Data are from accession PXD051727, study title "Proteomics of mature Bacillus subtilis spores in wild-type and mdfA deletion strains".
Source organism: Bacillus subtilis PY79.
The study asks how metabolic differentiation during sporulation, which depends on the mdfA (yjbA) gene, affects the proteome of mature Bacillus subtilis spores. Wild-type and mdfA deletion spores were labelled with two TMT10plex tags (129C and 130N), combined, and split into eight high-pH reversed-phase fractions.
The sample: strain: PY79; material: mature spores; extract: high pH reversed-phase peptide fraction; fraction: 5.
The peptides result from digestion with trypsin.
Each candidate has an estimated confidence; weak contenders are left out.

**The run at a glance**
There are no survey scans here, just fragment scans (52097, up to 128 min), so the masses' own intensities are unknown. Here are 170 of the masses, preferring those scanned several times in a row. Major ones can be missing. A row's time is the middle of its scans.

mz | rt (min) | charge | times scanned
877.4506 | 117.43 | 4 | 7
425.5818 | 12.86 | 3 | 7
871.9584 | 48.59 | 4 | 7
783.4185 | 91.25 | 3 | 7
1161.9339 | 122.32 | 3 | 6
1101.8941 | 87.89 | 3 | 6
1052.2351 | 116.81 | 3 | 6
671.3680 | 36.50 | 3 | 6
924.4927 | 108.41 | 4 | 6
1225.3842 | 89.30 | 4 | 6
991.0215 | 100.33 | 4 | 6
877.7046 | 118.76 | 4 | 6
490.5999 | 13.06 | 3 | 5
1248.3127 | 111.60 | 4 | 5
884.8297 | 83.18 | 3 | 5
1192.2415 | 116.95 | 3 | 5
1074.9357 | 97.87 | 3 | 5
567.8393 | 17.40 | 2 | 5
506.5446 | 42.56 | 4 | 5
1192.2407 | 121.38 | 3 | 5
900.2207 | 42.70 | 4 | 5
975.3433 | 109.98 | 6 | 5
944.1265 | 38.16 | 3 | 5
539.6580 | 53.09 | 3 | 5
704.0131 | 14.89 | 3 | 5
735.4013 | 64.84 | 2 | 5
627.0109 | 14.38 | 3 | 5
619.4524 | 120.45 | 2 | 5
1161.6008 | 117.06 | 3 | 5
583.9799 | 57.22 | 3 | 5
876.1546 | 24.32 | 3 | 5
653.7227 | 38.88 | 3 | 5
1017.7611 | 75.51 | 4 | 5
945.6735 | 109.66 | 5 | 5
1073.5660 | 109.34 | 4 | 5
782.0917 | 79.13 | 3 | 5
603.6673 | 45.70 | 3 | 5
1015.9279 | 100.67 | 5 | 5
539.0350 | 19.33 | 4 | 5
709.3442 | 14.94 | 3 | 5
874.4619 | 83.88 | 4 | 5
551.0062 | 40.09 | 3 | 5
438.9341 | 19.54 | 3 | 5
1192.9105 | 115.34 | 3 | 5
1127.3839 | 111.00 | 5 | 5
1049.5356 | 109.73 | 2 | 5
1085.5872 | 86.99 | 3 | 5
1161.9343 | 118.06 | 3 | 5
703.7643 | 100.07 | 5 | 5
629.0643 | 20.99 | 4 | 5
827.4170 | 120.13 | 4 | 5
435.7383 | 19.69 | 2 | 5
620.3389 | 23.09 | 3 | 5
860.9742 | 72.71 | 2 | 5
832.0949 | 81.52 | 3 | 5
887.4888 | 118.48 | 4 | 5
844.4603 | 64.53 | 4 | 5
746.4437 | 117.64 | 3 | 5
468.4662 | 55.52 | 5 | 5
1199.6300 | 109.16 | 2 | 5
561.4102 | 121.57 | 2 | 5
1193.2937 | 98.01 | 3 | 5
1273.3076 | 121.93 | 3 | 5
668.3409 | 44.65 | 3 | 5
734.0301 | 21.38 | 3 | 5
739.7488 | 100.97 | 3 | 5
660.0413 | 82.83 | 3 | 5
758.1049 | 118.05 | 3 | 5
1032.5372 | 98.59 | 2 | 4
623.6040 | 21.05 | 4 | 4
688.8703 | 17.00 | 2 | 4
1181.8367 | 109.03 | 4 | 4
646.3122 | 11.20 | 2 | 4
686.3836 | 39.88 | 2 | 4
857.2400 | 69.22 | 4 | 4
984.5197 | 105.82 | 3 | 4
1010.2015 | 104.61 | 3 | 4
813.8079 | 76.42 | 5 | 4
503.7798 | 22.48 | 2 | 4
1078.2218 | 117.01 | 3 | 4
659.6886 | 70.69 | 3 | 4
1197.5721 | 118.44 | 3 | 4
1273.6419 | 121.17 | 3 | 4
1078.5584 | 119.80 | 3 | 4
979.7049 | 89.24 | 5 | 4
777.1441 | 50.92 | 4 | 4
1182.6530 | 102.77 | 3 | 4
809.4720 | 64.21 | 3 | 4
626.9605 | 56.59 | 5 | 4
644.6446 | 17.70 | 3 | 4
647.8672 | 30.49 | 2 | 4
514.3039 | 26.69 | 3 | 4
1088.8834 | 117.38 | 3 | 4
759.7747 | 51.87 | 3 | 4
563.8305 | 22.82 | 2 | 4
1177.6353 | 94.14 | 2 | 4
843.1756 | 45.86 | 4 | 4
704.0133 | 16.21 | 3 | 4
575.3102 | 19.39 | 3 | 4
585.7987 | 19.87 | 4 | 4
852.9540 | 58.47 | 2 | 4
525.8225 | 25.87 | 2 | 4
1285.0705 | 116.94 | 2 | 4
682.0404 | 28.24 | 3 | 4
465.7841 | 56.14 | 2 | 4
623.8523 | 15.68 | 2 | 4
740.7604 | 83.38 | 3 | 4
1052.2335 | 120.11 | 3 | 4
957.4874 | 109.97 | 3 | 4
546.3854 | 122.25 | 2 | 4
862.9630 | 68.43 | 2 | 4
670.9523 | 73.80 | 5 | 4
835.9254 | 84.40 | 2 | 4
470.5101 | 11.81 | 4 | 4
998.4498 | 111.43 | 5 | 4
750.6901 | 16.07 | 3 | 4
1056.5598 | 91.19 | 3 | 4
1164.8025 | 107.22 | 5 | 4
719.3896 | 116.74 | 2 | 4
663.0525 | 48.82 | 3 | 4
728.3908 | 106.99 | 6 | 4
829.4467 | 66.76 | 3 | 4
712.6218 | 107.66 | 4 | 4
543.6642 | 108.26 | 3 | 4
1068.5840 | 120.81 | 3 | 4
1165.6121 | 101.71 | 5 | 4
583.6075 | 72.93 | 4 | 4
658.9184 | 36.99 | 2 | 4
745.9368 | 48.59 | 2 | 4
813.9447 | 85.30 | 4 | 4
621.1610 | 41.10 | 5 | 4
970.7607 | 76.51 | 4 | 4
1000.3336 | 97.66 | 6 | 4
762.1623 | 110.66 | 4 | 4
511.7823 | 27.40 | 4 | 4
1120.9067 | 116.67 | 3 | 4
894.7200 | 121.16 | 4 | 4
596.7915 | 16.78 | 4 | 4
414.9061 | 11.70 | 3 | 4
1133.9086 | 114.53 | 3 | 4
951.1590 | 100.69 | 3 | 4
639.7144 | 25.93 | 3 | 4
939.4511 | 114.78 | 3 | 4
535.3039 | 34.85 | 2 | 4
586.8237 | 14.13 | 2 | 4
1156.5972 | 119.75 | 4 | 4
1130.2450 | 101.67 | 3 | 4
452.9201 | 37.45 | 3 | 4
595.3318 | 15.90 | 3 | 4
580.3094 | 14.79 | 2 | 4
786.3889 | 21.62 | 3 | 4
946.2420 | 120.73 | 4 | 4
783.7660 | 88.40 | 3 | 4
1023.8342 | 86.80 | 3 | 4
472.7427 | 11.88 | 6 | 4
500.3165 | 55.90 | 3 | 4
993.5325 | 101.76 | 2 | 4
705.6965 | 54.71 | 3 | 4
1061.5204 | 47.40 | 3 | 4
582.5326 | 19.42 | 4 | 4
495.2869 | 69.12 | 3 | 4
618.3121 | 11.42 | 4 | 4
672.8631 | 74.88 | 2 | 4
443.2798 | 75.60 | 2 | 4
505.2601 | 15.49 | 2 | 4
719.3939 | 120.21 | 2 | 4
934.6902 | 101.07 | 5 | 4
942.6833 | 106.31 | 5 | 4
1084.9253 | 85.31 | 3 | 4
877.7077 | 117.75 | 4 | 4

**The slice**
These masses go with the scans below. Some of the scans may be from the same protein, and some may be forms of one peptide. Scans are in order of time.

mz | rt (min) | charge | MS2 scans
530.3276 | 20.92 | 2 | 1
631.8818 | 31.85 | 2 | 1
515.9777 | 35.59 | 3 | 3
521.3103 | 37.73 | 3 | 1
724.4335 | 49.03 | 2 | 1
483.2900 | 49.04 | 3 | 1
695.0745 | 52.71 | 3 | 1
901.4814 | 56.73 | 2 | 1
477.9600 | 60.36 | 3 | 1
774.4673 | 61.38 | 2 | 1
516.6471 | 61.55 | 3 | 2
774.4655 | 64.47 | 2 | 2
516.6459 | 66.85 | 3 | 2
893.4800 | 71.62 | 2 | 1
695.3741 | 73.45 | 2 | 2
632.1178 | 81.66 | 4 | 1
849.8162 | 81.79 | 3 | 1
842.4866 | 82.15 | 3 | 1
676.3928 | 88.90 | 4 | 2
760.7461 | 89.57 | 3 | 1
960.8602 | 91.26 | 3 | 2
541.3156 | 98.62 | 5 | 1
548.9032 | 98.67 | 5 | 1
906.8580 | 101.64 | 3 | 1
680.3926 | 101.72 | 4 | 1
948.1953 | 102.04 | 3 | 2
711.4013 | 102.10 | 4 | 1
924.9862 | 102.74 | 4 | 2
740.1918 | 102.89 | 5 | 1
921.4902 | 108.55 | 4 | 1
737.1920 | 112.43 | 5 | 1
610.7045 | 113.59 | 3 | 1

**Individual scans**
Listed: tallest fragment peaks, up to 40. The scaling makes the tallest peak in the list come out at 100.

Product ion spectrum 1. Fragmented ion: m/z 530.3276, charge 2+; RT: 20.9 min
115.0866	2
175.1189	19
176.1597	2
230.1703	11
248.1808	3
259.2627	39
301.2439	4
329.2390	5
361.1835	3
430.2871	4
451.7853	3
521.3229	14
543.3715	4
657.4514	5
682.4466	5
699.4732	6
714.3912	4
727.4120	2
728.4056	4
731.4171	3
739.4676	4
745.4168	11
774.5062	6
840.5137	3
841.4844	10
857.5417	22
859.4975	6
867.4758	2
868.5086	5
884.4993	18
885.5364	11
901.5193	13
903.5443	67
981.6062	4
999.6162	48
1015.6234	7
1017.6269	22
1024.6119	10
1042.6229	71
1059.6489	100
Fragment assignments:
ion	m/z
y1	175.1189
y3	361.1835
y6	731.4171
b1	329.2390
b2	430.2871
b3	543.3715
b4	699.4732
b6	885.5364
y6-NH3	714.3912
b4-NH3	682.4466
b5-NH3	739.4676
b6-NH3	868.5086
a1	301.2439
a6	857.5417
p-H2O++	521.3229
p	1059.6489
intact tag	230.1703
Proposed sequence: [+229.1629]-VTLRGER, very high
From: Large ribosomal subunit protein uL5 (rplE, P12877)

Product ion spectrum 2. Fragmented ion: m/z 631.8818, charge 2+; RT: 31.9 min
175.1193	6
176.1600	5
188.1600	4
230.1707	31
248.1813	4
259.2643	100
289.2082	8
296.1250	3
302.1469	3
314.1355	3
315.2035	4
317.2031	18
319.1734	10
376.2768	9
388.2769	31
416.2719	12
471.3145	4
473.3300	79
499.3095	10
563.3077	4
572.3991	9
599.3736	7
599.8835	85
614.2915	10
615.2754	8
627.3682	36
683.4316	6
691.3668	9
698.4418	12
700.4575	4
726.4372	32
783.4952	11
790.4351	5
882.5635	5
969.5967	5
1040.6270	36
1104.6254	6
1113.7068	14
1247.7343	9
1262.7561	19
Fragment assignments:
ion	m/z
y1	376.2768
y2	473.3300
y3	572.3991
y4	700.4575
b1	317.2031
b2	416.2719
b3	563.3077
b4	691.3668
b5	790.4351
y4-NH3	683.4316
y5-CH4SO	783.4952
y6-CH4SO	882.5635
b3-CH4SO	499.3095
b4-CH4SO	627.3682
b5-CH4SO	726.4372
a1	289.2082
a2	388.2769
p-CH4SO++	599.8835
p	1262.7561
intact tag	230.1707
Proposed sequence: [+229.1629]-SVM[+15.9949]QVPK[+229.1629], very high
From: Large ribosomal subunit protein uL5 (rplE, P12877)

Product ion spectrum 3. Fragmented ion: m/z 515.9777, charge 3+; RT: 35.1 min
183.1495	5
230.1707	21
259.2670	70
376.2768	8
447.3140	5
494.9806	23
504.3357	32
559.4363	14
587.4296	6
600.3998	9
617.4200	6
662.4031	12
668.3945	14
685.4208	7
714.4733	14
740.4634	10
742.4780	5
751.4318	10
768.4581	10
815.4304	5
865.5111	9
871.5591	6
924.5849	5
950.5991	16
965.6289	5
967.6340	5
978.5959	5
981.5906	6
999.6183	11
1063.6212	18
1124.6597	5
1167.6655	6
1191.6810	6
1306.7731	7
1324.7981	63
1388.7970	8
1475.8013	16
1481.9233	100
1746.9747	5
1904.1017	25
Fragment assignments:
ion	m/z
y1	376.2768
y2	447.3140
y3	504.3357
y4	617.4200
y5	714.4733
b4	685.4208
b4-NH3	668.3945
b5-CH4SO	768.4581
b5-NH3	815.4304
b6-CH4SO	865.5111
b7-CH4SO	978.5959
a3	600.3998
intact tag	230.1707
Proposed sequence: [+229.1629]-LREGM[+15.9949]PIGAK[+229.1629], very high
From: Large ribosomal subunit protein uL5 (rplE, P12877)

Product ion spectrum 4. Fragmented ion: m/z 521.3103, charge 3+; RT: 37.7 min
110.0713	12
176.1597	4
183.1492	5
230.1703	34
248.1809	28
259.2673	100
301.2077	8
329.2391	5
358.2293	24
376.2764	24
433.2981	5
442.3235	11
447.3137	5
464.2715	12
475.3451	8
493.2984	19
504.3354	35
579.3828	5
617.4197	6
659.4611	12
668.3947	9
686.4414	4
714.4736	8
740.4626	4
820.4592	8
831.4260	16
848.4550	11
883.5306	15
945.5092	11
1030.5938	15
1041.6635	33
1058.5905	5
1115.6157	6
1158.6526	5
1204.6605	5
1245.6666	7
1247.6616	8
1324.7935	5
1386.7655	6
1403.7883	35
Relative to scan 3, this peptide measures about 16.00 Da heavier. Shared peaks include that scan's y1, y2, y3, y4 and y5.
Fragment assignments:
ion	m/z
y1	376.2764
y2	447.3137
y3	504.3354
y4	617.4197
y5	714.4736
b5	848.4550
b6	945.5092
b7	1058.5905
b8	1115.6157
b4-NH3	668.3947
b5-NH3	831.4260
a5	820.4592
a7	1030.5938
intact tag	230.1703
Proposed sequence: [+229.1629]-LREGM[+31.9898]PIGAK[+229.1629], high
From: Large ribosomal subunit protein uL5 (rplE, P12877)

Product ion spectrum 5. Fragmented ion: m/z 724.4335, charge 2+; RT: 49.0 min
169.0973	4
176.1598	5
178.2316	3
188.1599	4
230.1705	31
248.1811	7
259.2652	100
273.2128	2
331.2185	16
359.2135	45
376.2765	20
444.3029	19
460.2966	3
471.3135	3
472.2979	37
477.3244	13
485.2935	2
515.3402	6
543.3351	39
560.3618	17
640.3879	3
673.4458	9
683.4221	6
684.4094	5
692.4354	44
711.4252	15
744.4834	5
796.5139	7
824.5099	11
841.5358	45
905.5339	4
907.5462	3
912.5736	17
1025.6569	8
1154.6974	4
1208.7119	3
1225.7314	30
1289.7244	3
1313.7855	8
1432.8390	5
Fragment assignments:
ion	m/z
y1	376.2765
y2	477.3244
y6	905.5339
b1	359.2135
b2	472.2979
b3	543.3351
b4	640.3879
b5	711.4252
b6	824.5099
y2-NH3	460.2966
y3-CH4SO	560.3618
y4-CH4SO	673.4458
y5-CH4SO	744.4834
y6-CH4SO	841.5358
y7-CH4SO	912.5736
y8-CH4SO	1025.6569
b7-CH4SO	907.5462
a1	331.2185
a2	444.3029
a3	515.3402
a6	796.5139
p-CH4SO++	692.4354
intact tag	230.1705
Proposed sequence: [+229.1629]-EIAPALM[+15.9949]TK[+229.1629], very high
From: Large ribosomal subunit protein uL5 (rplE, P12877)

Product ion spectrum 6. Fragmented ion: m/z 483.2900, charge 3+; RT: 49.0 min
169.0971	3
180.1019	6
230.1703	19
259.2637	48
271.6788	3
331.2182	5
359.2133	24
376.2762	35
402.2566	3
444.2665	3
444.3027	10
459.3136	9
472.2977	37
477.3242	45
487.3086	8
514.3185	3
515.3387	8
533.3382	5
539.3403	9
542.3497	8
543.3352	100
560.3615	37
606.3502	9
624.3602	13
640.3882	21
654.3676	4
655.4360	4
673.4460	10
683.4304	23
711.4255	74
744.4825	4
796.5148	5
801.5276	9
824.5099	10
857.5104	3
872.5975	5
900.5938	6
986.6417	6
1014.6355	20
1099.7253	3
Same neutral mass as scan 5, at another charge and at about the same time. Recurring here: scan 5's b1, b2, b3, b4, b5, b6, y1 and y2.
Fragment assignments:
ion	m/z
y1	376.2762
y2	477.3242
y3	624.3602
b1	359.2133
b2	472.2977
b3	543.3352
b4	640.3882
b5	711.4255
b6	824.5099
y2-H2O	459.3136
y3-CH4SO	560.3615
y3-H2O	606.3502
y4-CH4SO	673.4460
y5-CH4SO	744.4825
y6-H2O++	444.2665
a1	331.2182
a2	444.3027
a3	515.3387
a5	683.4304
a6	796.5148
int. AP	169.0971
intact tag	230.1703
Proposed sequence: [+229.1629]-EIAPALM[+15.9949]TK[+229.1629], very high
From: Large ribosomal subunit protein uL5 (rplE, P12877)

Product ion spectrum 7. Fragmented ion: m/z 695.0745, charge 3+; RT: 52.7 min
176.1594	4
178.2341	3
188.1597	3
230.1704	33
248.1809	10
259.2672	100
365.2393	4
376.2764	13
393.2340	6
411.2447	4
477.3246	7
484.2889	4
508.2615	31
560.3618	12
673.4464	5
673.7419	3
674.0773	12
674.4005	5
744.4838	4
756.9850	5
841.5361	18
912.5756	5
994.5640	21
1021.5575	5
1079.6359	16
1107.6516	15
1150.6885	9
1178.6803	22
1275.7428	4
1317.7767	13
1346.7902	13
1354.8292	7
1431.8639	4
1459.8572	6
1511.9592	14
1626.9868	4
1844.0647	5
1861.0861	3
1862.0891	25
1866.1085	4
Compared with scan 5, the neutral mass is about 635.35 Da heavier. The peaks in common include that scan's y1 and y2. Shifted by that mass: scan 5's b1 to 994.5640 (b4 here), b2 to 1107.6516 (b5 here), b3 to 1178.6803 (b6 here), b4 to 1275.7428 (b7 here), b6 to 1459.8572 (b9 here).
Fragment assignments:
ion	m/z
y1	376.2764
y2	477.3246
b1	393.2340
b2	508.2615
b4	994.5640
b5	1107.6516
b6	1178.6803
b7	1275.7428
b9	1459.8572
y3-CH4SO	560.3618
y4-CH4SO	673.4464
y5-CH4SO	744.4838
y6-CH4SO	841.5361
y7-CH4SO	912.5756
y10-CH4SO	1511.9592
y11-CH4SO	1626.9868
a1	365.2393
a6	1150.6885
a9	1431.8639
p-CH4SO+++	673.7419
intact tag	230.1704
Proposed sequence: [+229.1629]-YN[+0.9840]K[+229.1629]EIAPALM[+15.9949]TK[+229.1629], very high
From: Large ribosomal subunit protein uL5 (rplE, P12877)

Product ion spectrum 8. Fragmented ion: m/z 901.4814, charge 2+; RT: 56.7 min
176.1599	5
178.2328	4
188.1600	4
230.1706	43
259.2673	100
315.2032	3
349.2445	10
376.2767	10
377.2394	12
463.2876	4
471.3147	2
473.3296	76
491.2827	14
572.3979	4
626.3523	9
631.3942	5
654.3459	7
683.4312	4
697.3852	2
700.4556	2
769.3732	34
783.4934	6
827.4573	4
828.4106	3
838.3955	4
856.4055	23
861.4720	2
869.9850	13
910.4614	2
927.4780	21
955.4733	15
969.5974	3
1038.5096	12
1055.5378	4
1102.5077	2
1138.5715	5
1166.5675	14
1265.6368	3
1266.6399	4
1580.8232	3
Against scan 2, the neutral mass is about 539.20 Da heavier. The peaks in common include scan 2's y1, y2, y3 and y4. Shifted by that mass: that scan's b1 to 856.4055 (b5 here), b2 to 955.4733 (b6 here), b3 to 1102.5077 (b7 here).
Fragment assignments:
ion	m/z
y1	376.2767
y2	473.3296
y3	572.3979
y4	700.4556
b1	377.2394
b2	491.2827
b3	654.3459
b4	769.3732
b5	856.4055
b6	955.4733
b7	1102.5077
y4-NH3	683.4312
y5-CH4SO	783.4934
y7-CH4SO	969.5974
b5-H2O	838.3955
b7-CH4SO	1038.5096
b8-CH4SO	1166.5675
b9-CH4SO	1265.6368
a1	349.2445
a2	463.2876
a3	626.3523
a5	828.4106
a6	927.4780
intact tag	230.1706
b9-CH4SO iso1	1266.6399
Proposed sequence: [+229.1629]-FNYDSVM[+15.9949]QVPK[+229.1629], very high
From: Large ribosomal subunit protein uL5 (rplE, P12877)

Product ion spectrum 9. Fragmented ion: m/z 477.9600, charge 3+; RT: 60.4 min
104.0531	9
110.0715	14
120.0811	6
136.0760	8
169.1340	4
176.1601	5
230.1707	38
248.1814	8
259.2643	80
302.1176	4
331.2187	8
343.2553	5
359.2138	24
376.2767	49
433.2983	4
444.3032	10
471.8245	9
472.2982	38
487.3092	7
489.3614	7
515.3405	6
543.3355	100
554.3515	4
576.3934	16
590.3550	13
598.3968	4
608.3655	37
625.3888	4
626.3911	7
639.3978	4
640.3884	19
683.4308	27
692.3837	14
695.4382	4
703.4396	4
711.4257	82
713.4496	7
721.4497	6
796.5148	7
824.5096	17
Against scan 6, this peptide measures about 15.99 Da lighter. Recurring here: that scan's b1, b2, b3, b4, b5, b6 and y1. Shifted by that mass: scan 6's y3 to 608.3655.
Fragment assignments:
ion	m/z
y1	376.2767
y3	608.3655
y4	721.4497
b1	359.2138
b2	472.2982
b3	543.3355
b4	640.3884
b5	711.4257
b6	824.5096
y3-H2O	590.3550
y4-H2O	703.4396
a1	331.2187
a2	444.3032
a3	515.3405
a5	683.4308
a6	796.5148
immonium M	104.0531
intact tag	230.1707
Proposed sequence: [+229.1629]-EIAPALMTK[+229.1629], very high
From: Large ribosomal subunit protein uL5 (rplE, P12877)

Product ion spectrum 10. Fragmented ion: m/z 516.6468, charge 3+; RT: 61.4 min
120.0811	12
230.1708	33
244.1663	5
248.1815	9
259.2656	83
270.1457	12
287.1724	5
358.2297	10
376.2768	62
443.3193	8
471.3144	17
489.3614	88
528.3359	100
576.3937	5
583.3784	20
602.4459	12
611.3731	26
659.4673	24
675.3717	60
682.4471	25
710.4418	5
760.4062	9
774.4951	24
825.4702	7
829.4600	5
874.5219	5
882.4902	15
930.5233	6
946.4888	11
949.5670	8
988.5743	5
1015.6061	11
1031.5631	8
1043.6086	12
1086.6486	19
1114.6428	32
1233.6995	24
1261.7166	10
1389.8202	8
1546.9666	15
Fragment assignments:
ion	m/z
y1	376.2768
y2	489.3614
y3	602.4459
y4	659.4673
y5	774.4951
b2	358.2297
b3	471.3144
b4	528.3359
b5	675.3717
b8	946.4888
b5-CH4SO	611.3731
b6-CH4SO	710.4418
b7-CH4SO	825.4702
b8-CH4SO	882.4902
a3	443.3193
intact tag	230.1708
Proposed sequence: [+229.1629]-AGLGM[+15.9949]VDGILK[+229.1629], very high
From: Uracil phosphoribosyltransferase (upp, P39149)

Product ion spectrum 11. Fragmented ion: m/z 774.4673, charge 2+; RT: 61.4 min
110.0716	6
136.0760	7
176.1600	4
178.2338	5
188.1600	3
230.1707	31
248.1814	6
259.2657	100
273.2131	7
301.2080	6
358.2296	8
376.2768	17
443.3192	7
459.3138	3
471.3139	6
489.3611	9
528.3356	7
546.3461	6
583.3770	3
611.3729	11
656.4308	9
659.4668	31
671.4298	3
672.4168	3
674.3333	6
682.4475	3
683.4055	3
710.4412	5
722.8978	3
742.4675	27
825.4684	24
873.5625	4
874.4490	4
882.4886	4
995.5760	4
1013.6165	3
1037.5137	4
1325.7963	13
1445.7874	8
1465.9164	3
The same neutral mass as scan 10, in a different charge state and at about the same time. The peaks in common include scan 10's b2, b3, b4, y1, y2 and y4.
Fragment assignments:
ion	m/z
y1	376.2768
y2	489.3611
y4	659.4668
y6	873.5625
b1	301.2080
b2	358.2296
b3	471.3139
b4	528.3356
y8-CH4SO	1013.6165
b5-CH4SO	611.3729
b6-CH4SO	710.4412
b7-CH4SO	825.4684
b8-CH4SO	882.4886
b9-CH4SO	995.5760
a1	273.2131
a3	443.3192
p-CH4SO++	742.4675
intact tag	230.1707
Proposed sequence: [+229.1629]-AGLGM[+15.9949]VDGILK[+229.1629], very high
From: Uracil phosphoribosyltransferase (upp, P39149)

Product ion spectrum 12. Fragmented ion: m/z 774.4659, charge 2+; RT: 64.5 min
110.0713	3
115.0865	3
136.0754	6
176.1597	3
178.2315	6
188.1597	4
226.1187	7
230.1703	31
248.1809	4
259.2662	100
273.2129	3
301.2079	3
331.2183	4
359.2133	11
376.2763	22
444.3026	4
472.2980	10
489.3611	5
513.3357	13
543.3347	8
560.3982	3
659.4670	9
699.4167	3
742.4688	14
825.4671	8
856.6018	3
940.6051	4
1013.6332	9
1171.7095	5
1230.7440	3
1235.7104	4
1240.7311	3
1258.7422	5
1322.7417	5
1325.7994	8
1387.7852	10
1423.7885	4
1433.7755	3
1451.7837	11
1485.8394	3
The same neutral mass as scan 10, in a different charge state, but 3 min later. Shared peaks include that scan's y1, y2 and y4.
Fragment assignments:
ion	m/z
y1	376.2763
y2	489.3611
y4	659.4670
b1	301.2079
b7-CH4SO	825.4671
a1	273.2129
p-CH4SO++	742.4688
intact tag	230.1703
Proposed sequence: [+229.1629]-AGLGM[+15.9949]VDGILK[+229.1629], high
From: Uracil phosphoribosyltransferase (upp, P39149)

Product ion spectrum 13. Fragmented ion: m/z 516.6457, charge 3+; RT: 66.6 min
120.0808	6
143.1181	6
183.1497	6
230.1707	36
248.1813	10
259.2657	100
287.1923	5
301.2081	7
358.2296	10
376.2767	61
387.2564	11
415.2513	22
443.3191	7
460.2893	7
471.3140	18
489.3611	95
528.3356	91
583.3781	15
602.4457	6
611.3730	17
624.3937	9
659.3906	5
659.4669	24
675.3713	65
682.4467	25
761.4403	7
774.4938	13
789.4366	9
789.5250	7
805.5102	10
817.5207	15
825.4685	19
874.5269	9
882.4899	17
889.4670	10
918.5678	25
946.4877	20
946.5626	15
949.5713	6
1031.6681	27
The same neutral mass as scan 12, at another charge, but 2 min later. Shared peaks include that scan's b1, y1, y2 and y4.
Fragment assignments:
ion	m/z
y1	376.2767
y2	489.3611
y3	602.4457
y4	659.4669
y5	774.4938
b1	301.2081
b2	358.2296
b3	471.3140
b4	528.3356
b5	675.3713
b7	889.4670
b8	946.4877
b5-CH4SO	611.3730
b7-CH4SO	825.4685
b8-CH4SO	882.4899
a3	443.3191
intact tag	230.1707
Proposed sequence: [+229.1629]-AGLGM[+15.9949]VDGILK[+229.1629], very high
From: Uracil phosphoribosyltransferase (upp, P39149)

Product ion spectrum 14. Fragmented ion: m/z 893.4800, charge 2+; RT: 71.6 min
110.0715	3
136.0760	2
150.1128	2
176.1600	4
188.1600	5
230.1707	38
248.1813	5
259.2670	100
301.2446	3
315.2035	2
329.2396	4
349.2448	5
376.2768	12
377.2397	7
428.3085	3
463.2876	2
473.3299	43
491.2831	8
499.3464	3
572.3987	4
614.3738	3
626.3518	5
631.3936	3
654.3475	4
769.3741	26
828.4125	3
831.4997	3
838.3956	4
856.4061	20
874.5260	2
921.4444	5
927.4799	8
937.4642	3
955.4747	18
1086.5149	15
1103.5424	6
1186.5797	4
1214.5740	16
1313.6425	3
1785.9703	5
Compared with scan 8, the neutral mass is about 16.00 Da lighter. Shared peaks include that scan's b2, b3, b4, b5, b6, y1, y2 and y3. Shifted by that mass: that scan's b7 to 1086.5149.
Fragment assignments:
ion	m/z
y1	376.2768
y2	473.3299
y3	572.3987
y5	831.4997
b1	377.2397
b2	491.2831
b3	654.3475
b4	769.3741
b5	856.4061
b6	955.4747
b7	1086.5149
b8	1214.5740
b9	1313.6425
b5-H2O	838.3956
b6-H2O	937.4642
a1	349.2448
a2	463.2876
a3	626.3518
a5	828.4125
a6	927.4799
a8	1186.5797
p	1785.9703
immonium Y	136.0760
intact tag	230.1707
Proposed sequence: [+229.1629]-FNYDSVMQVPK[+229.1629], very high
From: Large ribosomal subunit protein uL5 (rplE, P12877)

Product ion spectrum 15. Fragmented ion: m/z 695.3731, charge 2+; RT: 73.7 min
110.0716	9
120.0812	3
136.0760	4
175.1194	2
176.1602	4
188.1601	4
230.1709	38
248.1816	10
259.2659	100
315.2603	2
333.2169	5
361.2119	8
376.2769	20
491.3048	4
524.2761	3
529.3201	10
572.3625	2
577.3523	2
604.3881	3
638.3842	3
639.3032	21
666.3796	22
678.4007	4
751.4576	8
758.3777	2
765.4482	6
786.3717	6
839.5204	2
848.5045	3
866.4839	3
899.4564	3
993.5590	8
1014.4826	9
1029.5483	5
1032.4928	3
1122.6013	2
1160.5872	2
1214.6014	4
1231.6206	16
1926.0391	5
Fragment assignments:
ion	m/z
y1	376.2769
y2	491.3048
y3	604.3881
y4	751.4576
y5	866.4839
y6	1029.5483
b1	361.2119
b2	524.2761
b3	639.3032
b4	786.3717
b5	899.4564
b6	1014.4826
a1	333.2169
a4	758.3777
immonium F	120.0812
immonium Y	136.0760
intact tag	230.1709
Proposed sequence: [+229.1629]-MYDFLDK[+229.1629], high
From: Large ribosomal subunit protein uL5 (rplE, P12877)

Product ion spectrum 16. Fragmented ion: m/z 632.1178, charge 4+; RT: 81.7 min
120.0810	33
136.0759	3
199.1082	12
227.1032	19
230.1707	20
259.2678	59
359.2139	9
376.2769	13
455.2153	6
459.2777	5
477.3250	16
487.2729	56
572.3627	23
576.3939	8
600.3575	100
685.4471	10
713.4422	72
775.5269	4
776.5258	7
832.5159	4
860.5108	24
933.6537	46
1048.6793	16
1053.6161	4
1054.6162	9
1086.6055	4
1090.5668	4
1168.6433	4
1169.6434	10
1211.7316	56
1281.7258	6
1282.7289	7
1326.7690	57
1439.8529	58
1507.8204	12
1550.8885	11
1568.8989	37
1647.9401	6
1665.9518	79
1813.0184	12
Fragment assignments:
ion	m/z
y1	376.2769
y2	477.3250
y3	576.3939
y4	933.6537
y5	1048.6793
y7	1326.7690
y8	1439.8529
y9	1568.8989
y10	1665.9518
y11	1813.0184
b1	359.2139
b2	487.2729
b3	600.3575
b4	713.4422
b5	860.5108
b7	1086.6055
y9-H2O	1550.8885
y10-H2O	1647.9401
a2	459.2777
a3	572.3627
a4	685.4471
a5	832.5159
int. PE-CO	199.1082
int. PE	227.1032
int. PEID	455.2153
immonium F	120.0810
immonium Y	136.0759
intact tag	230.1707
Proposed sequence: [+229.1629]-EQLIFPEIDYDK[+229.1629]VTK[+229.1629], very high
From: Large ribosomal subunit protein uL5 (rplE, P12877)

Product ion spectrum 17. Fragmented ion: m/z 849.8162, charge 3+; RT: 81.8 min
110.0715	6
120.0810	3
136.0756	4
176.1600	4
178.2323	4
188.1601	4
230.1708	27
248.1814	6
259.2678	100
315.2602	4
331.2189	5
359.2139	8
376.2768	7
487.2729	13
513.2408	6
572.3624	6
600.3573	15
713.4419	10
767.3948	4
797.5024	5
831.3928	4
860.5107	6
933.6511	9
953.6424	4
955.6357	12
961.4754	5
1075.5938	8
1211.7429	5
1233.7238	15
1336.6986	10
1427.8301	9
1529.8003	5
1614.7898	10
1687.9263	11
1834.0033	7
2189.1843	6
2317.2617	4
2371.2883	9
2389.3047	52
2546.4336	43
Compared with scan 16, this peptide measures about 21.98 Da heavier. The peaks in common include scan 16's b1, b2, b3, b4, b5, y1 and y4. Shifted by that mass: scan 16's y10 to 1687.9263.
Fragment assignments:
ion	m/z
y1	376.2768
y4	933.6511
y6	1233.7238
y10	1687.9263
b1	359.2139
b2	487.2729
b3	600.3573
b4	713.4419
b5	860.5107
b11	1614.7898
a1	331.2189
a3	572.3624
immonium F	120.0810
immonium Y	136.0756
intact tag	230.1708
Proposed sequence: [+229.1629]-EQLIFPEIDYDK[+229.1629]VTK[+229.1629], carrying a sodium ion in place of a proton (+21.982 Da) at an undetermined site, high
From: Large ribosomal subunit protein uL5 (rplE, P12877)

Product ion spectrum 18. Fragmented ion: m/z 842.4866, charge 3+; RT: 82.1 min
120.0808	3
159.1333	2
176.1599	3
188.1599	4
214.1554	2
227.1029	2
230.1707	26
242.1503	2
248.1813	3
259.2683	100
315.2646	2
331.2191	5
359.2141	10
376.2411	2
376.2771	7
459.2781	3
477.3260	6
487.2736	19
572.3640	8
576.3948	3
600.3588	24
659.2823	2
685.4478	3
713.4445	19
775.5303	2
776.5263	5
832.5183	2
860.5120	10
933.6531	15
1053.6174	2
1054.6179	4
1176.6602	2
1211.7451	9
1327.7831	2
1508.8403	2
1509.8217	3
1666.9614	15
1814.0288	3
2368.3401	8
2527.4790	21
Same neutral mass as scan 16, in a different charge state and at about the same time. Recurring here: that scan's b2, b3, b4, b5, y1, y2, y3 and y4.
Fragment assignments:
ion	m/z
y1	376.2771
y2	477.3260
y3	576.3948
y4	933.6531
y6	1211.7451
b1	359.2141
b2	487.2736
b3	600.3588
b4	713.4445
b5	860.5120
a1	331.2191
a2	459.2781
a3	572.3640
a4	685.4478
a5	832.5183
immonium F	120.0808
intact tag	230.1707
Proposed sequence: [+229.1629]-EQLIFPEIDYDK[+229.1629]VTK[+229.1629], very high
From: Large ribosomal subunit protein uL5 (rplE, P12877)

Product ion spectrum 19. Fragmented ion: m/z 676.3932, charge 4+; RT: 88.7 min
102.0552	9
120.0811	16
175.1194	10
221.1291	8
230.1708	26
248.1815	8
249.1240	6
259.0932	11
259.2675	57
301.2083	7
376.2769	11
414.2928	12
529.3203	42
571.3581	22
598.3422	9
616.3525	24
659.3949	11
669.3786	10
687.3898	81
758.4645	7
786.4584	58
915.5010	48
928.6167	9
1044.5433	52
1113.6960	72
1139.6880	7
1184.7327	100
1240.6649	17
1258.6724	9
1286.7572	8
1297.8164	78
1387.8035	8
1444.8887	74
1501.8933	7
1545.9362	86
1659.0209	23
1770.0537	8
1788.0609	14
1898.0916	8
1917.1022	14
Fragment assignments:
ion	m/z
y1	175.1194
y5	571.3581
y6	928.6167
y8	1113.6960
y9	1184.7327
y10	1297.8164
y11	1444.8887
y12	1545.9362
y13	1659.0209
y14	1788.0609
y15	1917.1022
b1	301.2083
b2	414.2928
b3	529.3203
b4	616.3525
b5	687.3898
b6	786.4584
b7	915.5010
b8	1044.5433
b10	1258.6724
y14-H2O	1770.0537
b4-H2O	598.3422
b5-H2O	669.3786
b10-H2O	1240.6649
a5	659.3949
a6	758.4645
int. TF-CO	221.1291
int. TF	249.1240
int. EE	259.0932
immonium E	102.0552
immonium F	120.0811
intact tag	230.1708
Proposed sequence: [+229.1629]-AIDSAVEELTFIAGQK[+229.1629]PVVTR, very high
From: Large ribosomal subunit protein uL5 (rplE, P12877)

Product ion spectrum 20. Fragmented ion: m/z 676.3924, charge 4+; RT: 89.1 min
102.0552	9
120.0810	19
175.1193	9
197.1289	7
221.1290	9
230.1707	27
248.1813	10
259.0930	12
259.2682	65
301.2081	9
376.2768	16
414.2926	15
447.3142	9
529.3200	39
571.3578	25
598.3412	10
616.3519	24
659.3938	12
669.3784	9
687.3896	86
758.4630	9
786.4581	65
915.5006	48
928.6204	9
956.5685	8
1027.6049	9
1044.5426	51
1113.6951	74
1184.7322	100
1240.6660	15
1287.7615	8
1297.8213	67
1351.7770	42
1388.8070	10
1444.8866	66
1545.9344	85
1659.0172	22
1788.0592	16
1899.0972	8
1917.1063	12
The same precursor as scan 19 and at about the same time. The peaks in common include that scan's y8, y9, y10, y11, y12, y13, y14 and y15.
Fragment assignments:
ion	m/z
y1	175.1193
y5	571.3578
y6	928.6204
y8	1113.6951
y9	1184.7322
y10	1297.8213
y11	1444.8866
y12	1545.9344
y13	1659.0172
y14	1788.0592
y15	1917.1063
b1	301.2081
b2	414.2926
b3	529.3200
b4	616.3519
b5	687.3896
b6	786.4581
b7	915.5006
b8	1044.5426
y15-H2O	1899.0972
b4-H2O	598.3412
b5-H2O	669.3784
b10-H2O	1240.6660
a5	659.3938
a6	758.4630
p++	1351.7770
int. PV	197.1289
int. EE	259.0930
immonium E	102.0552
immonium F	120.0810
intact tag	230.1707
Proposed sequence: [+229.1629]-AIDSAVEELTFIAGQK[+229.1629]PVVTR, very high
From: Large ribosomal subunit protein uL5 (rplE, P12877)

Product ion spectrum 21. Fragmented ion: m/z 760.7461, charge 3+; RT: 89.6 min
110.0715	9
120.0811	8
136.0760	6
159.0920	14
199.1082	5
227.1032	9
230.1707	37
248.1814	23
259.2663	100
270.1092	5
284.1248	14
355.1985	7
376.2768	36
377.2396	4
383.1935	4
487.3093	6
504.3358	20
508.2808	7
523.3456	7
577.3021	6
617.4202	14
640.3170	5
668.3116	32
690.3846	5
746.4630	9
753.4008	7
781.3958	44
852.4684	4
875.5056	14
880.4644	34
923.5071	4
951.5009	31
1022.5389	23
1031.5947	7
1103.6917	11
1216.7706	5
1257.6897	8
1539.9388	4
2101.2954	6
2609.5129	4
Fragment assignments:
ion	m/z
y1	376.2768
y2	504.3358
y3	617.4202
y4	746.4630
y5	875.5056
y7	1031.5947
y9	1257.6897
b1	377.2396
b2	508.2808
b3	668.3116
b4	781.3958
b5	880.4644
b6	951.5009
b7	1022.5389
y2-NH3	487.3093
a3	640.3170
a4	753.4008
a5	852.4684
a6	923.5071
int. PE-CO	199.1082
int. PE	227.1032
int. PEG	284.1248
int. PEGV	383.1935
immonium F	120.0811
intact tag	230.1707
Proposed sequence: [+229.1629]-FMC[+57.0215]LVAAPEGVEELQK[+229.1629] selected as M+1, very high
From: Uracil phosphoribosyltransferase (upp, P39149)

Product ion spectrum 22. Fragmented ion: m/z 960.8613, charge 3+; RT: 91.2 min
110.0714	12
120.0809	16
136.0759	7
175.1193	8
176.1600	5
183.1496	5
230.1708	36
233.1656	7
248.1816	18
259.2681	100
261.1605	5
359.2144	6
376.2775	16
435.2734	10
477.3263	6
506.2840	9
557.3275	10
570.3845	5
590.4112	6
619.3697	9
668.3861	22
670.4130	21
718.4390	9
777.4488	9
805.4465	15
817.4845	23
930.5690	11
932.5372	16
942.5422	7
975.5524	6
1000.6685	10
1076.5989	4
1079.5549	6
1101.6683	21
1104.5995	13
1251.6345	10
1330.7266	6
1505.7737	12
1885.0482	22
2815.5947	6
Fragment assignments:
ion	m/z
y1	376.2775
b1	359.2144
b2	506.2840
b3	619.3697
b4	718.4390
b6	932.5372
y17-CH4SO	1885.0482
immonium H	110.0714
immonium F	120.0809
intact tag	230.1708
Proposed sequence: [+229.1629]-EFIVVDPM[+15.9949]LATGGSAVEAIHSLK[+229.1629] and a sodium ion in place of a proton (+21.982 Da), position not fixed by the fragments, low
From: Uracil phosphoribosyltransferase (upp, P39149), if the peptide is right

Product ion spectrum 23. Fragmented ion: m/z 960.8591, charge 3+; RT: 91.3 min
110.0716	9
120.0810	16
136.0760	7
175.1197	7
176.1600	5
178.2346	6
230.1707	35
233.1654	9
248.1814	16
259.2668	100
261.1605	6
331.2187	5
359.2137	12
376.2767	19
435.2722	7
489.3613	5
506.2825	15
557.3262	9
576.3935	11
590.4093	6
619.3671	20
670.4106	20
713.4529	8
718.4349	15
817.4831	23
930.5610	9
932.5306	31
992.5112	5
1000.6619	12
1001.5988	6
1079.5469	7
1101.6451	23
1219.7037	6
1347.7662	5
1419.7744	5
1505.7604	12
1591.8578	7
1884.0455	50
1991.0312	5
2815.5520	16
Fragment assignments:
ion	m/z
y1	376.2767
y2	489.3613
y3	576.3935
y4	713.4529
y12	1419.7744
y14	1591.8578
b1	359.2137
b2	506.2825
b3	619.3671
b4	718.4349
b6	932.5306
b18-CH4SO	1991.0312
a1	331.2187
immonium H	110.0716
immonium F	120.0810
intact tag	230.1707
Proposed sequence: [+229.1629]-EFIVVDPM[+15.9949]LATGGSAVEAIHSLK[+229.1629] with a sodium ion in place of a proton (+21.982 Da); the site is not settled, high
From: Uracil phosphoribosyltransferase (upp, P39149)

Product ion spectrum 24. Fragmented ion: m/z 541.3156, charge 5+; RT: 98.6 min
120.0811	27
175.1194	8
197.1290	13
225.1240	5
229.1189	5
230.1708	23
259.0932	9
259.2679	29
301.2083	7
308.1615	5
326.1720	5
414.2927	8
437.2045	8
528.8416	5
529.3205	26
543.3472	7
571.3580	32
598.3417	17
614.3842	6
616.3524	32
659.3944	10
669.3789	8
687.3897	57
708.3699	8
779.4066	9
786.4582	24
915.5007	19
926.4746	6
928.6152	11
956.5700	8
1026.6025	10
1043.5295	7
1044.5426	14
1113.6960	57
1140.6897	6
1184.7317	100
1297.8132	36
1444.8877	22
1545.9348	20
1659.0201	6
The same neutral mass as scan 20, at another charge, but 10 min later. Recurring here: scan 20's y5, y6, y8, y9, y10, y11, y12 and y13.
Fragment assignments:
ion	m/z
y1	175.1194
y5	571.3580
y6	928.6152
y7++	528.8416
y8	1113.6960
y9	1184.7317
y10	1297.8132
y11	1444.8877
y12	1545.9348
y13	1659.0201
b1	301.2083
b2	414.2927
b3	529.3205
b4	616.3524
b5	687.3897
b6	786.4582
b7	915.5007
b8	1044.5426
b4-H2O	598.3417
b5-H2O	669.3789
a5	659.3944
int. PV	197.1290
int. ID	229.1189
int. EE	259.0932
int. GQK[+229.1629]	543.3472
int. AGQK[+229.1629]	614.3842
immonium F	120.0811
intact tag	230.1708
Proposed sequence: [+229.1629]-AIDSAVEELTFIAGQK[+229.1629]PVVTR, very high
From: Large ribosomal subunit protein uL5 (rplE, P12877)

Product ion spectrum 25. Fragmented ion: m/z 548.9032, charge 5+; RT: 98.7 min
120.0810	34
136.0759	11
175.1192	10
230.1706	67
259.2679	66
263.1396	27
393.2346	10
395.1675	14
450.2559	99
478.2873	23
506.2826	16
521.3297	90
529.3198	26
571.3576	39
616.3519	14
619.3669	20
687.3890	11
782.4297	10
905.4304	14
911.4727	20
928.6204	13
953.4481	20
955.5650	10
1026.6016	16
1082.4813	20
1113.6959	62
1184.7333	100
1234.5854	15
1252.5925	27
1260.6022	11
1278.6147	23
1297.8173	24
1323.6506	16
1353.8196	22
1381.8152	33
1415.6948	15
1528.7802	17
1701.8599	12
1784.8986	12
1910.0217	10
Relative to scan 19, the neutral mass is about 37.94 Da heavier. The peaks in common include that scan's b4, b5, y1, y5, y6, y8, y9 and y10. Shifted by that mass: that scan's b7 to 953.4481, b8 to 1082.4813.
Fragment assignments:
ion	m/z
y1	175.1192
y5	571.3576
y6	928.6204
y8	1113.6959
y9	1184.7333
y10	1297.8173
b3	529.3198
b4	616.3519
b5	687.3890
b7	953.4481
b8	1082.4813
b10-H2O	1278.6147
immonium F	120.0810
intact tag	230.1706
Proposed sequence: [+229.1629]-AIDSAVEELTFIAGQK[+229.1629]PVVTR, carrying a calcium ion in place of two protons (+37.947 Da) at an undetermined site, high
From: Large ribosomal subunit protein uL5 (rplE, P12877)

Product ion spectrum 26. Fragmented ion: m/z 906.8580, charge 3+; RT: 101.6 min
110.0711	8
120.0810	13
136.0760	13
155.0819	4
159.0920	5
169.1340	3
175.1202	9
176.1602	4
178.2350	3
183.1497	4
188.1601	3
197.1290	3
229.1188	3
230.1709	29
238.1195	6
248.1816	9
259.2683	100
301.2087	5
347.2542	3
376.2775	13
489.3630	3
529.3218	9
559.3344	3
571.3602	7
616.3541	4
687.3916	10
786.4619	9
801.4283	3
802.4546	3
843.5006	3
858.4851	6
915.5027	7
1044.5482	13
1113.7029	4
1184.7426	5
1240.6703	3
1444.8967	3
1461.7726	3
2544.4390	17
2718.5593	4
Fragment assignments: none
Proposed sequence: no peptide assigned

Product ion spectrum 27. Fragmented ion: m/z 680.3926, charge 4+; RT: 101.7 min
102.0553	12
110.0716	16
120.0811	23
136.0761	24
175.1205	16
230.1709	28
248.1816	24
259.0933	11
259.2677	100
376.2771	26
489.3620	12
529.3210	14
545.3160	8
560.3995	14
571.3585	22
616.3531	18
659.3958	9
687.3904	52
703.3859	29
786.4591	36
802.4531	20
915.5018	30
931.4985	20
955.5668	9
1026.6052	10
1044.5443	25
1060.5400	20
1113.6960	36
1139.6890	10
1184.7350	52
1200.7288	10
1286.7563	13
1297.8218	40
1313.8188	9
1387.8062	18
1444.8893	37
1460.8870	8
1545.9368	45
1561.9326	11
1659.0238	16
Fragment assignments: none
Proposed sequence: no reliable match

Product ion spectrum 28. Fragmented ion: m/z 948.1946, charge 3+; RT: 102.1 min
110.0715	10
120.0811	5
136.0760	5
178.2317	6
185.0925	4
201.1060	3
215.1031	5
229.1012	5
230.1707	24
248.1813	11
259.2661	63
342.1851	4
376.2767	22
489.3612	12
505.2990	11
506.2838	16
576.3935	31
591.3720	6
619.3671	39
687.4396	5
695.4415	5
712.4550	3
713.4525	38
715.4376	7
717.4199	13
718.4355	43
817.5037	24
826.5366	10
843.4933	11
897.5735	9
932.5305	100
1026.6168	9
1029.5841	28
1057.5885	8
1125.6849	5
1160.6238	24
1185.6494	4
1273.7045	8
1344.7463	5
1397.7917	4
Compared with scan 23, the neutral mass is about 37.99 Da lighter. The peaks in common include scan 23's b2, b3, b4, b6, y1, y2, y3 and y4.
Fragment assignments:
ion	m/z
y1	376.2767
y2	489.3612
y3	576.3935
y4	713.4525
y5	826.5366
y6	897.5735
y7	1026.6168
y8	1125.6849
y12	1397.7917
b2	506.2838
b3	619.3671
b4	718.4355
b5	817.5037
b6	932.5305
b7	1029.5841
b8	1160.6238
b9	1273.7045
b10	1344.7463
y4-H2O	695.4415
y7-NH3++	505.2990
a3	591.3720
int. PM-CO	201.1060
int. VD	215.1031
int. PM	229.1012
int. PML	342.1851
immonium H	110.0715
immonium F	120.0811
intact tag	230.1707
Proposed sequence: [+229.1629]-EFIVVDPMLATGGSAVEAIHSLK[+229.1629], very high
From: Uracil phosphoribosyltransferase (upp, P39149)

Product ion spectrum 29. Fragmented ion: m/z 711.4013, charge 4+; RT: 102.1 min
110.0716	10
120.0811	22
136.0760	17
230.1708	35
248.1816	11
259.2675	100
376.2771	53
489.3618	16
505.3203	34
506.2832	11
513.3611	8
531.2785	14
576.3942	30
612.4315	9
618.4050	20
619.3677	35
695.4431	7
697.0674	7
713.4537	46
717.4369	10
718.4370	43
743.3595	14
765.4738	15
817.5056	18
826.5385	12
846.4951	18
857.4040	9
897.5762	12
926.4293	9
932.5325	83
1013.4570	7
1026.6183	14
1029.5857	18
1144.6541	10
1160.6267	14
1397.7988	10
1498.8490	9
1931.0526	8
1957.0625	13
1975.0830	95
The same neutral mass as scan 28, in a different charge state and at about the same time. Shared peaks include scan 28's y1, y2, y3, y4, y5, y6, y7 and y12.
Fragment assignments:
ion	m/z
y1	376.2771
y2	489.3618
y3	576.3942
y4	713.4537
y5	826.5385
y6	897.5762
y7	1026.6183
y12	1397.7988
y13	1498.8490
b2	506.2832
b3	619.3677
b4	718.4370
b5	817.5056
b6	932.5325
b7	1029.5857
b8	1160.6267
y4-H2O	695.4431
immonium H	110.0716
immonium F	120.0811
intact tag	230.1708
Proposed sequence: [+229.1629]-EFIVVDPMLATGGSAVEAIHSLK[+229.1629], very high
From: Uracil phosphoribosyltransferase (upp, P39149)

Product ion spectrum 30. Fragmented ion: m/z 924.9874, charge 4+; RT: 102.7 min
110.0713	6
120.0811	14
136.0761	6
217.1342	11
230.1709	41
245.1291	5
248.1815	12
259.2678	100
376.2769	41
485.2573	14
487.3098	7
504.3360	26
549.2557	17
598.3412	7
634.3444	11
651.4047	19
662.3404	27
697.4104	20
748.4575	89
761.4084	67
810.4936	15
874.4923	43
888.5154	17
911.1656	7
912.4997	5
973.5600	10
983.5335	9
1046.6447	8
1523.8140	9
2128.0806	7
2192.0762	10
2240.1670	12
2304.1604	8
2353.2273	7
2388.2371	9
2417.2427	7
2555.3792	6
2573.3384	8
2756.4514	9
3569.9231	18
Fragment assignments:
ion	m/z
y1	376.2769
y2	504.3360
y3	651.4047
y4	748.4575
b3	549.2557
b4	662.3404
b5	761.4084
b6	874.4923
b7	973.5600
b19	2304.1604
b20	2417.2427
y2-NH3	487.3098
y6-CH4SO	888.5154
b3-CH4SO	485.2573
b4-CH4SO	598.3412
b5-CH4SO	697.4104
b6-CH4SO	810.4936
b19-CH4SO	2240.1670
a4	634.3444
int. PF-CO	217.1342
int. PF	245.1291
immonium F	120.0811
intact tag	230.1709
Proposed sequence: [+229.1629]-GM[+15.9949]DIVIVTTANTDEEARELLTQVGM[+15.9949]PFQK[+229.1629], high
From: Large ribosomal subunit protein uL5 (rplE, P12877)

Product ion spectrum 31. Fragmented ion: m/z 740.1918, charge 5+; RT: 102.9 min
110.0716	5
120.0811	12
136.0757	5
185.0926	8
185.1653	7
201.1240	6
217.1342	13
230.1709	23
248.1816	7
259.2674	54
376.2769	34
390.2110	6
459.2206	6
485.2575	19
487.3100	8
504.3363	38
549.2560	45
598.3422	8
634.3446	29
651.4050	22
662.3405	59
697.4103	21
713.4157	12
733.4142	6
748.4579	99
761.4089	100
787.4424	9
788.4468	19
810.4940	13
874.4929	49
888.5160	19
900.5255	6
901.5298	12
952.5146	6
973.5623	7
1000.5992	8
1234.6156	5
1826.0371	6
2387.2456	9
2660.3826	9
The same neutral mass as scan 30, at another charge and at about the same time. Recurring here: that scan's b4, b5, b6, b7, y1, y2, y3 and y4.
Fragment assignments:
ion	m/z
y1	376.2769
y2	504.3363
y3	651.4050
y4	748.4579
y6	952.5146
b3	549.2560
b4	662.3405
b5	761.4089
b6	874.4929
b7	973.5623
y2-NH3	487.3100
y6-CH4SO	888.5160
y19-CH4SO	2387.2456
y22-CH4SO	2660.3826
b3-CH4SO	485.2575
b4-CH4SO	598.3422
b5-CH4SO	697.4103
b6-CH4SO	810.4940
a4	634.3446
a5	733.4142
int. VT	201.1240
immonium F	120.0811
intact tag	230.1709
Proposed sequence: [+229.1629]-GM[+15.9949]DIVIVTTANTDEEARELLTQVGM[+15.9949]PFQK[+229.1629], high
From: Large ribosomal subunit protein uL5 (rplE, P12877)

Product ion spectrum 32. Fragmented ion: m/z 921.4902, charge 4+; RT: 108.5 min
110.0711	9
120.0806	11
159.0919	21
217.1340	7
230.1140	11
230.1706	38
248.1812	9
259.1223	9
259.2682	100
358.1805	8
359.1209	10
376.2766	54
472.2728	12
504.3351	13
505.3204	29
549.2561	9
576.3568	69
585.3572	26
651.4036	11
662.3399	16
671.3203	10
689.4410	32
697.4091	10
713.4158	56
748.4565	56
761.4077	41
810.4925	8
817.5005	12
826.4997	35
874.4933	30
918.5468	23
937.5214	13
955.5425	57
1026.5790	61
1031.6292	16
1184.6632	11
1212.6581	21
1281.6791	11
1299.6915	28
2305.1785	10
Fragment assignments:
ion	m/z
y1	376.2766
y2	504.3351
y3	651.4036
y4	748.4565
b3	549.2561
b4	662.3399
b5	761.4077
b6	874.4933
b5-CH4SO	697.4091
b6-CH4SO	810.4925
b7-H2O	955.5425
immonium F	120.0806
intact tag	230.1706
Proposed sequence: [+229.1629]-GM[+15.9949]DIVIVTTANTDEEARELLTQVGMPFQK[+229.1629] selected as M+2, high
From: Large ribosomal subunit protein uL5 (rplE, P12877)

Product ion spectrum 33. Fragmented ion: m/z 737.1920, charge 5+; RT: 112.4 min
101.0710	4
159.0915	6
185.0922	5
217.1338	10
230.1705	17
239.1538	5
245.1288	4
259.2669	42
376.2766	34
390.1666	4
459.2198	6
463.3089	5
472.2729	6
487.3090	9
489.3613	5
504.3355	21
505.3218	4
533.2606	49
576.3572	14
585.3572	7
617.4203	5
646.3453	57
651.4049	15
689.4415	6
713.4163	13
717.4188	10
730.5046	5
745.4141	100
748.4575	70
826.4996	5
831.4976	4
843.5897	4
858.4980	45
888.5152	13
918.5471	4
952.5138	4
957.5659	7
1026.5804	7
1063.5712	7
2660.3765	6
Fragment assignments:
ion	m/z
y1	376.2766
y2	504.3355
y3	651.4049
y4	748.4575
y6	952.5138
b3	533.2606
b4	646.3453
b5	745.4141
b6	858.4980
b7	957.5659
y2-NH3	487.3090
y5-CH4SO	831.4976
y6-CH4SO	888.5152
y22-CH4SO	2660.3765
a5	717.4188
int. PF-CO	217.1338
int. PF	245.1288
immonium Q	101.0710
intact tag	230.1705
Proposed sequence: [+229.1629]-GMDIVIVTTANTDEEARELLTQVGM[+15.9949]PFQK[+229.1629] selected as M+1, high or [+229.1629]-GMDIVIVTTAN[+0.9840]TDEEARELLTQVGM[+15.9949]PFQK[+229.1629], very low
From: Large ribosomal subunit protein uL5 (rplE, P12877)

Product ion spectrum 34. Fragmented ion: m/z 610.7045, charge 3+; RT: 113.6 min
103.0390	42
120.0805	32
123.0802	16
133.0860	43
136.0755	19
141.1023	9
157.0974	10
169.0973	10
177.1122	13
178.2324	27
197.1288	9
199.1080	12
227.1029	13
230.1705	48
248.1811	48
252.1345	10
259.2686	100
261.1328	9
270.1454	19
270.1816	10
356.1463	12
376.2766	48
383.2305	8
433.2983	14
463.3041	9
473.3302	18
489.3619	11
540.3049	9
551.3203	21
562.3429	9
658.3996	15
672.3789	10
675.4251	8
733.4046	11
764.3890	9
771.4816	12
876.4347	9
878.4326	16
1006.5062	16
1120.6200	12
Fragment assignments:
ion	m/z
y1	376.2766
y2	433.2983
y3	562.3429
y4	675.4251
b4	658.3996
b5	771.4816
intact tag	230.1705
Proposed sequence: [+229.1629]-SVIELLAEAIEGK[+229.1629], high
From: Transcriptional regulator DegA (degA, A0AAX3RLA4)

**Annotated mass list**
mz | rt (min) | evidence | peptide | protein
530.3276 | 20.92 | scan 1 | [+229.1629]-VTLRGER | rplE
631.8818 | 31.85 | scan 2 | [+229.1629]-SVM[+15.9949]QVPK[+229.1629] | rplE
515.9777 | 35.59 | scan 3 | [+229.1629]-LREGM[+15.9949]PIGAK[+229.1629] | rplE
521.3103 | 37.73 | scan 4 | [+229.1629]-LREGM[+31.9898]PIGAK[+229.1629] | rplE
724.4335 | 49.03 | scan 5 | [+229.1629]-EIAPALM[+15.9949]TK[+229.1629] | rplE
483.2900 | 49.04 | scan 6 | [+229.1629]-EIAPALM[+15.9949]TK[+229.1629] | rplE
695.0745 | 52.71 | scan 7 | [+229.1629]-YN[+0.9840]K[+229.1629]EIAPALM[+15.9949]TK[+229.1629] | rplE
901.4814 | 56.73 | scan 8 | [+229.1629]-FNYDSVM[+15.9949]QVPK[+229.1629] | rplE
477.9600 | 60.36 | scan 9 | [+229.1629]-EIAPALMTK[+229.1629] | rplE
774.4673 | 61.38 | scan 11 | [+229.1629]-AGLGM[+15.9949]VDGILK[+229.1629] | upp
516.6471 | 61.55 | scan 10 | [+229.1629]-AGLGM[+15.9949]VDGILK[+229.1629] | upp
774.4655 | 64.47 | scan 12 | [+229.1629]-AGLGM[+15.9949]VDGILK[+229.1629] | upp
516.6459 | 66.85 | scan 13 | [+229.1629]-AGLGM[+15.9949]VDGILK[+229.1629] | upp
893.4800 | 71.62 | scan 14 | [+229.1629]-FNYDSVMQVPK[+229.1629] | rplE
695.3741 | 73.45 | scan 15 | [+229.1629]-MYDFLDK[+229.1629] | rplE
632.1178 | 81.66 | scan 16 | [+229.1629]-EQLIFPEIDYDK[+229.1629]VTK[+229.1629] | rplE
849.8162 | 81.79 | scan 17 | [+229.1629]-EQLIFPEIDYDK[+229.1629]VTK[+229.1629] with a sodium ion in place of a proton (+21.982 Da); the site is not settled | rplE
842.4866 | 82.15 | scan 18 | [+229.1629]-EQLIFPEIDYDK[+229.1629]VTK[+229.1629] | rplE
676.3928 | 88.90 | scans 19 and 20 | [+229.1629]-AIDSAVEELTFIAGQK[+229.1629]PVVTR | rplE
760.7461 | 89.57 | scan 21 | [+229.1629]-FMC[+57.0215]LVAAPEGVEELQK[+229.1629] selected as M+1 | upp
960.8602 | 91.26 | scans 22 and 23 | [+229.1629]-EFIVVDPM[+15.9949]LATGGSAVEAIHSLK[+229.1629] with a sodium ion in place of a proton (+21.982 Da); the site is not settled | upp
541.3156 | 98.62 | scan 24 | [+229.1629]-AIDSAVEELTFIAGQK[+229.1629]PVVTR | rplE
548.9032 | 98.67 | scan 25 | [+229.1629]-AIDSAVEELTFIAGQK[+229.1629]PVVTR with a calcium ion in place of two protons (+37.947 Da); the site is not settled | rplE
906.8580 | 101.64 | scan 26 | no label | -
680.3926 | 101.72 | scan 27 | no label | -
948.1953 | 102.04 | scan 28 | [+229.1629]-EFIVVDPMLATGGSAVEAIHSLK[+229.1629] | upp
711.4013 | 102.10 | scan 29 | [+229.1629]-EFIVVDPMLATGGSAVEAIHSLK[+229.1629] | upp
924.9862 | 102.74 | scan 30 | [+229.1629]-GM[+15.9949]DIVIVTTANTDEEARELLTQVGM[+15.9949]PFQK[+229.1629] | rplE
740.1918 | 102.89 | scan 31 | [+229.1629]-GM[+15.9949]DIVIVTTANTDEEARELLTQVGM[+15.9949]PFQK[+229.1629] | rplE
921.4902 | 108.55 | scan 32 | [+229.1629]-GM[+15.9949]DIVIVTTANTDEEARELLTQVGMPFQK[+229.1629] selected as M+2 | rplE
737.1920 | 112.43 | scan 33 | [+229.1629]-GMDIVIVTTANTDEEARELLTQVGM[+15.9949]PFQK[+229.1629] selected as M+1 | rplE
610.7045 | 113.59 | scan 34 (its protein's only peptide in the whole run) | [+229.1629]-SVIELLAEAIEGK[+229.1629] | degA (rests on one peptide)

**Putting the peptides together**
- Scans 1, 2, 3, 4, 5, 6, 7, 8, 9, 14, 15, 16, 17, 18, 19, 20, 24, 25, 30, 31, 32 and 33: 10 peptides of Large ribosomal subunit protein uL5 (rplE, P12877). These scans cover residues 8-30, 49-69, 79-102, 134-148 and 151-179 of its 179 residues.
- Scans 10, 11, 12, 13, 21, 23, 28 and 29: 3 peptides of Uracil phosphoribosyltransferase (upp, P39149). These scans cover residues 80-90, 126-148 and 157-172 of its 209 residues. Scan 22 may belong here too.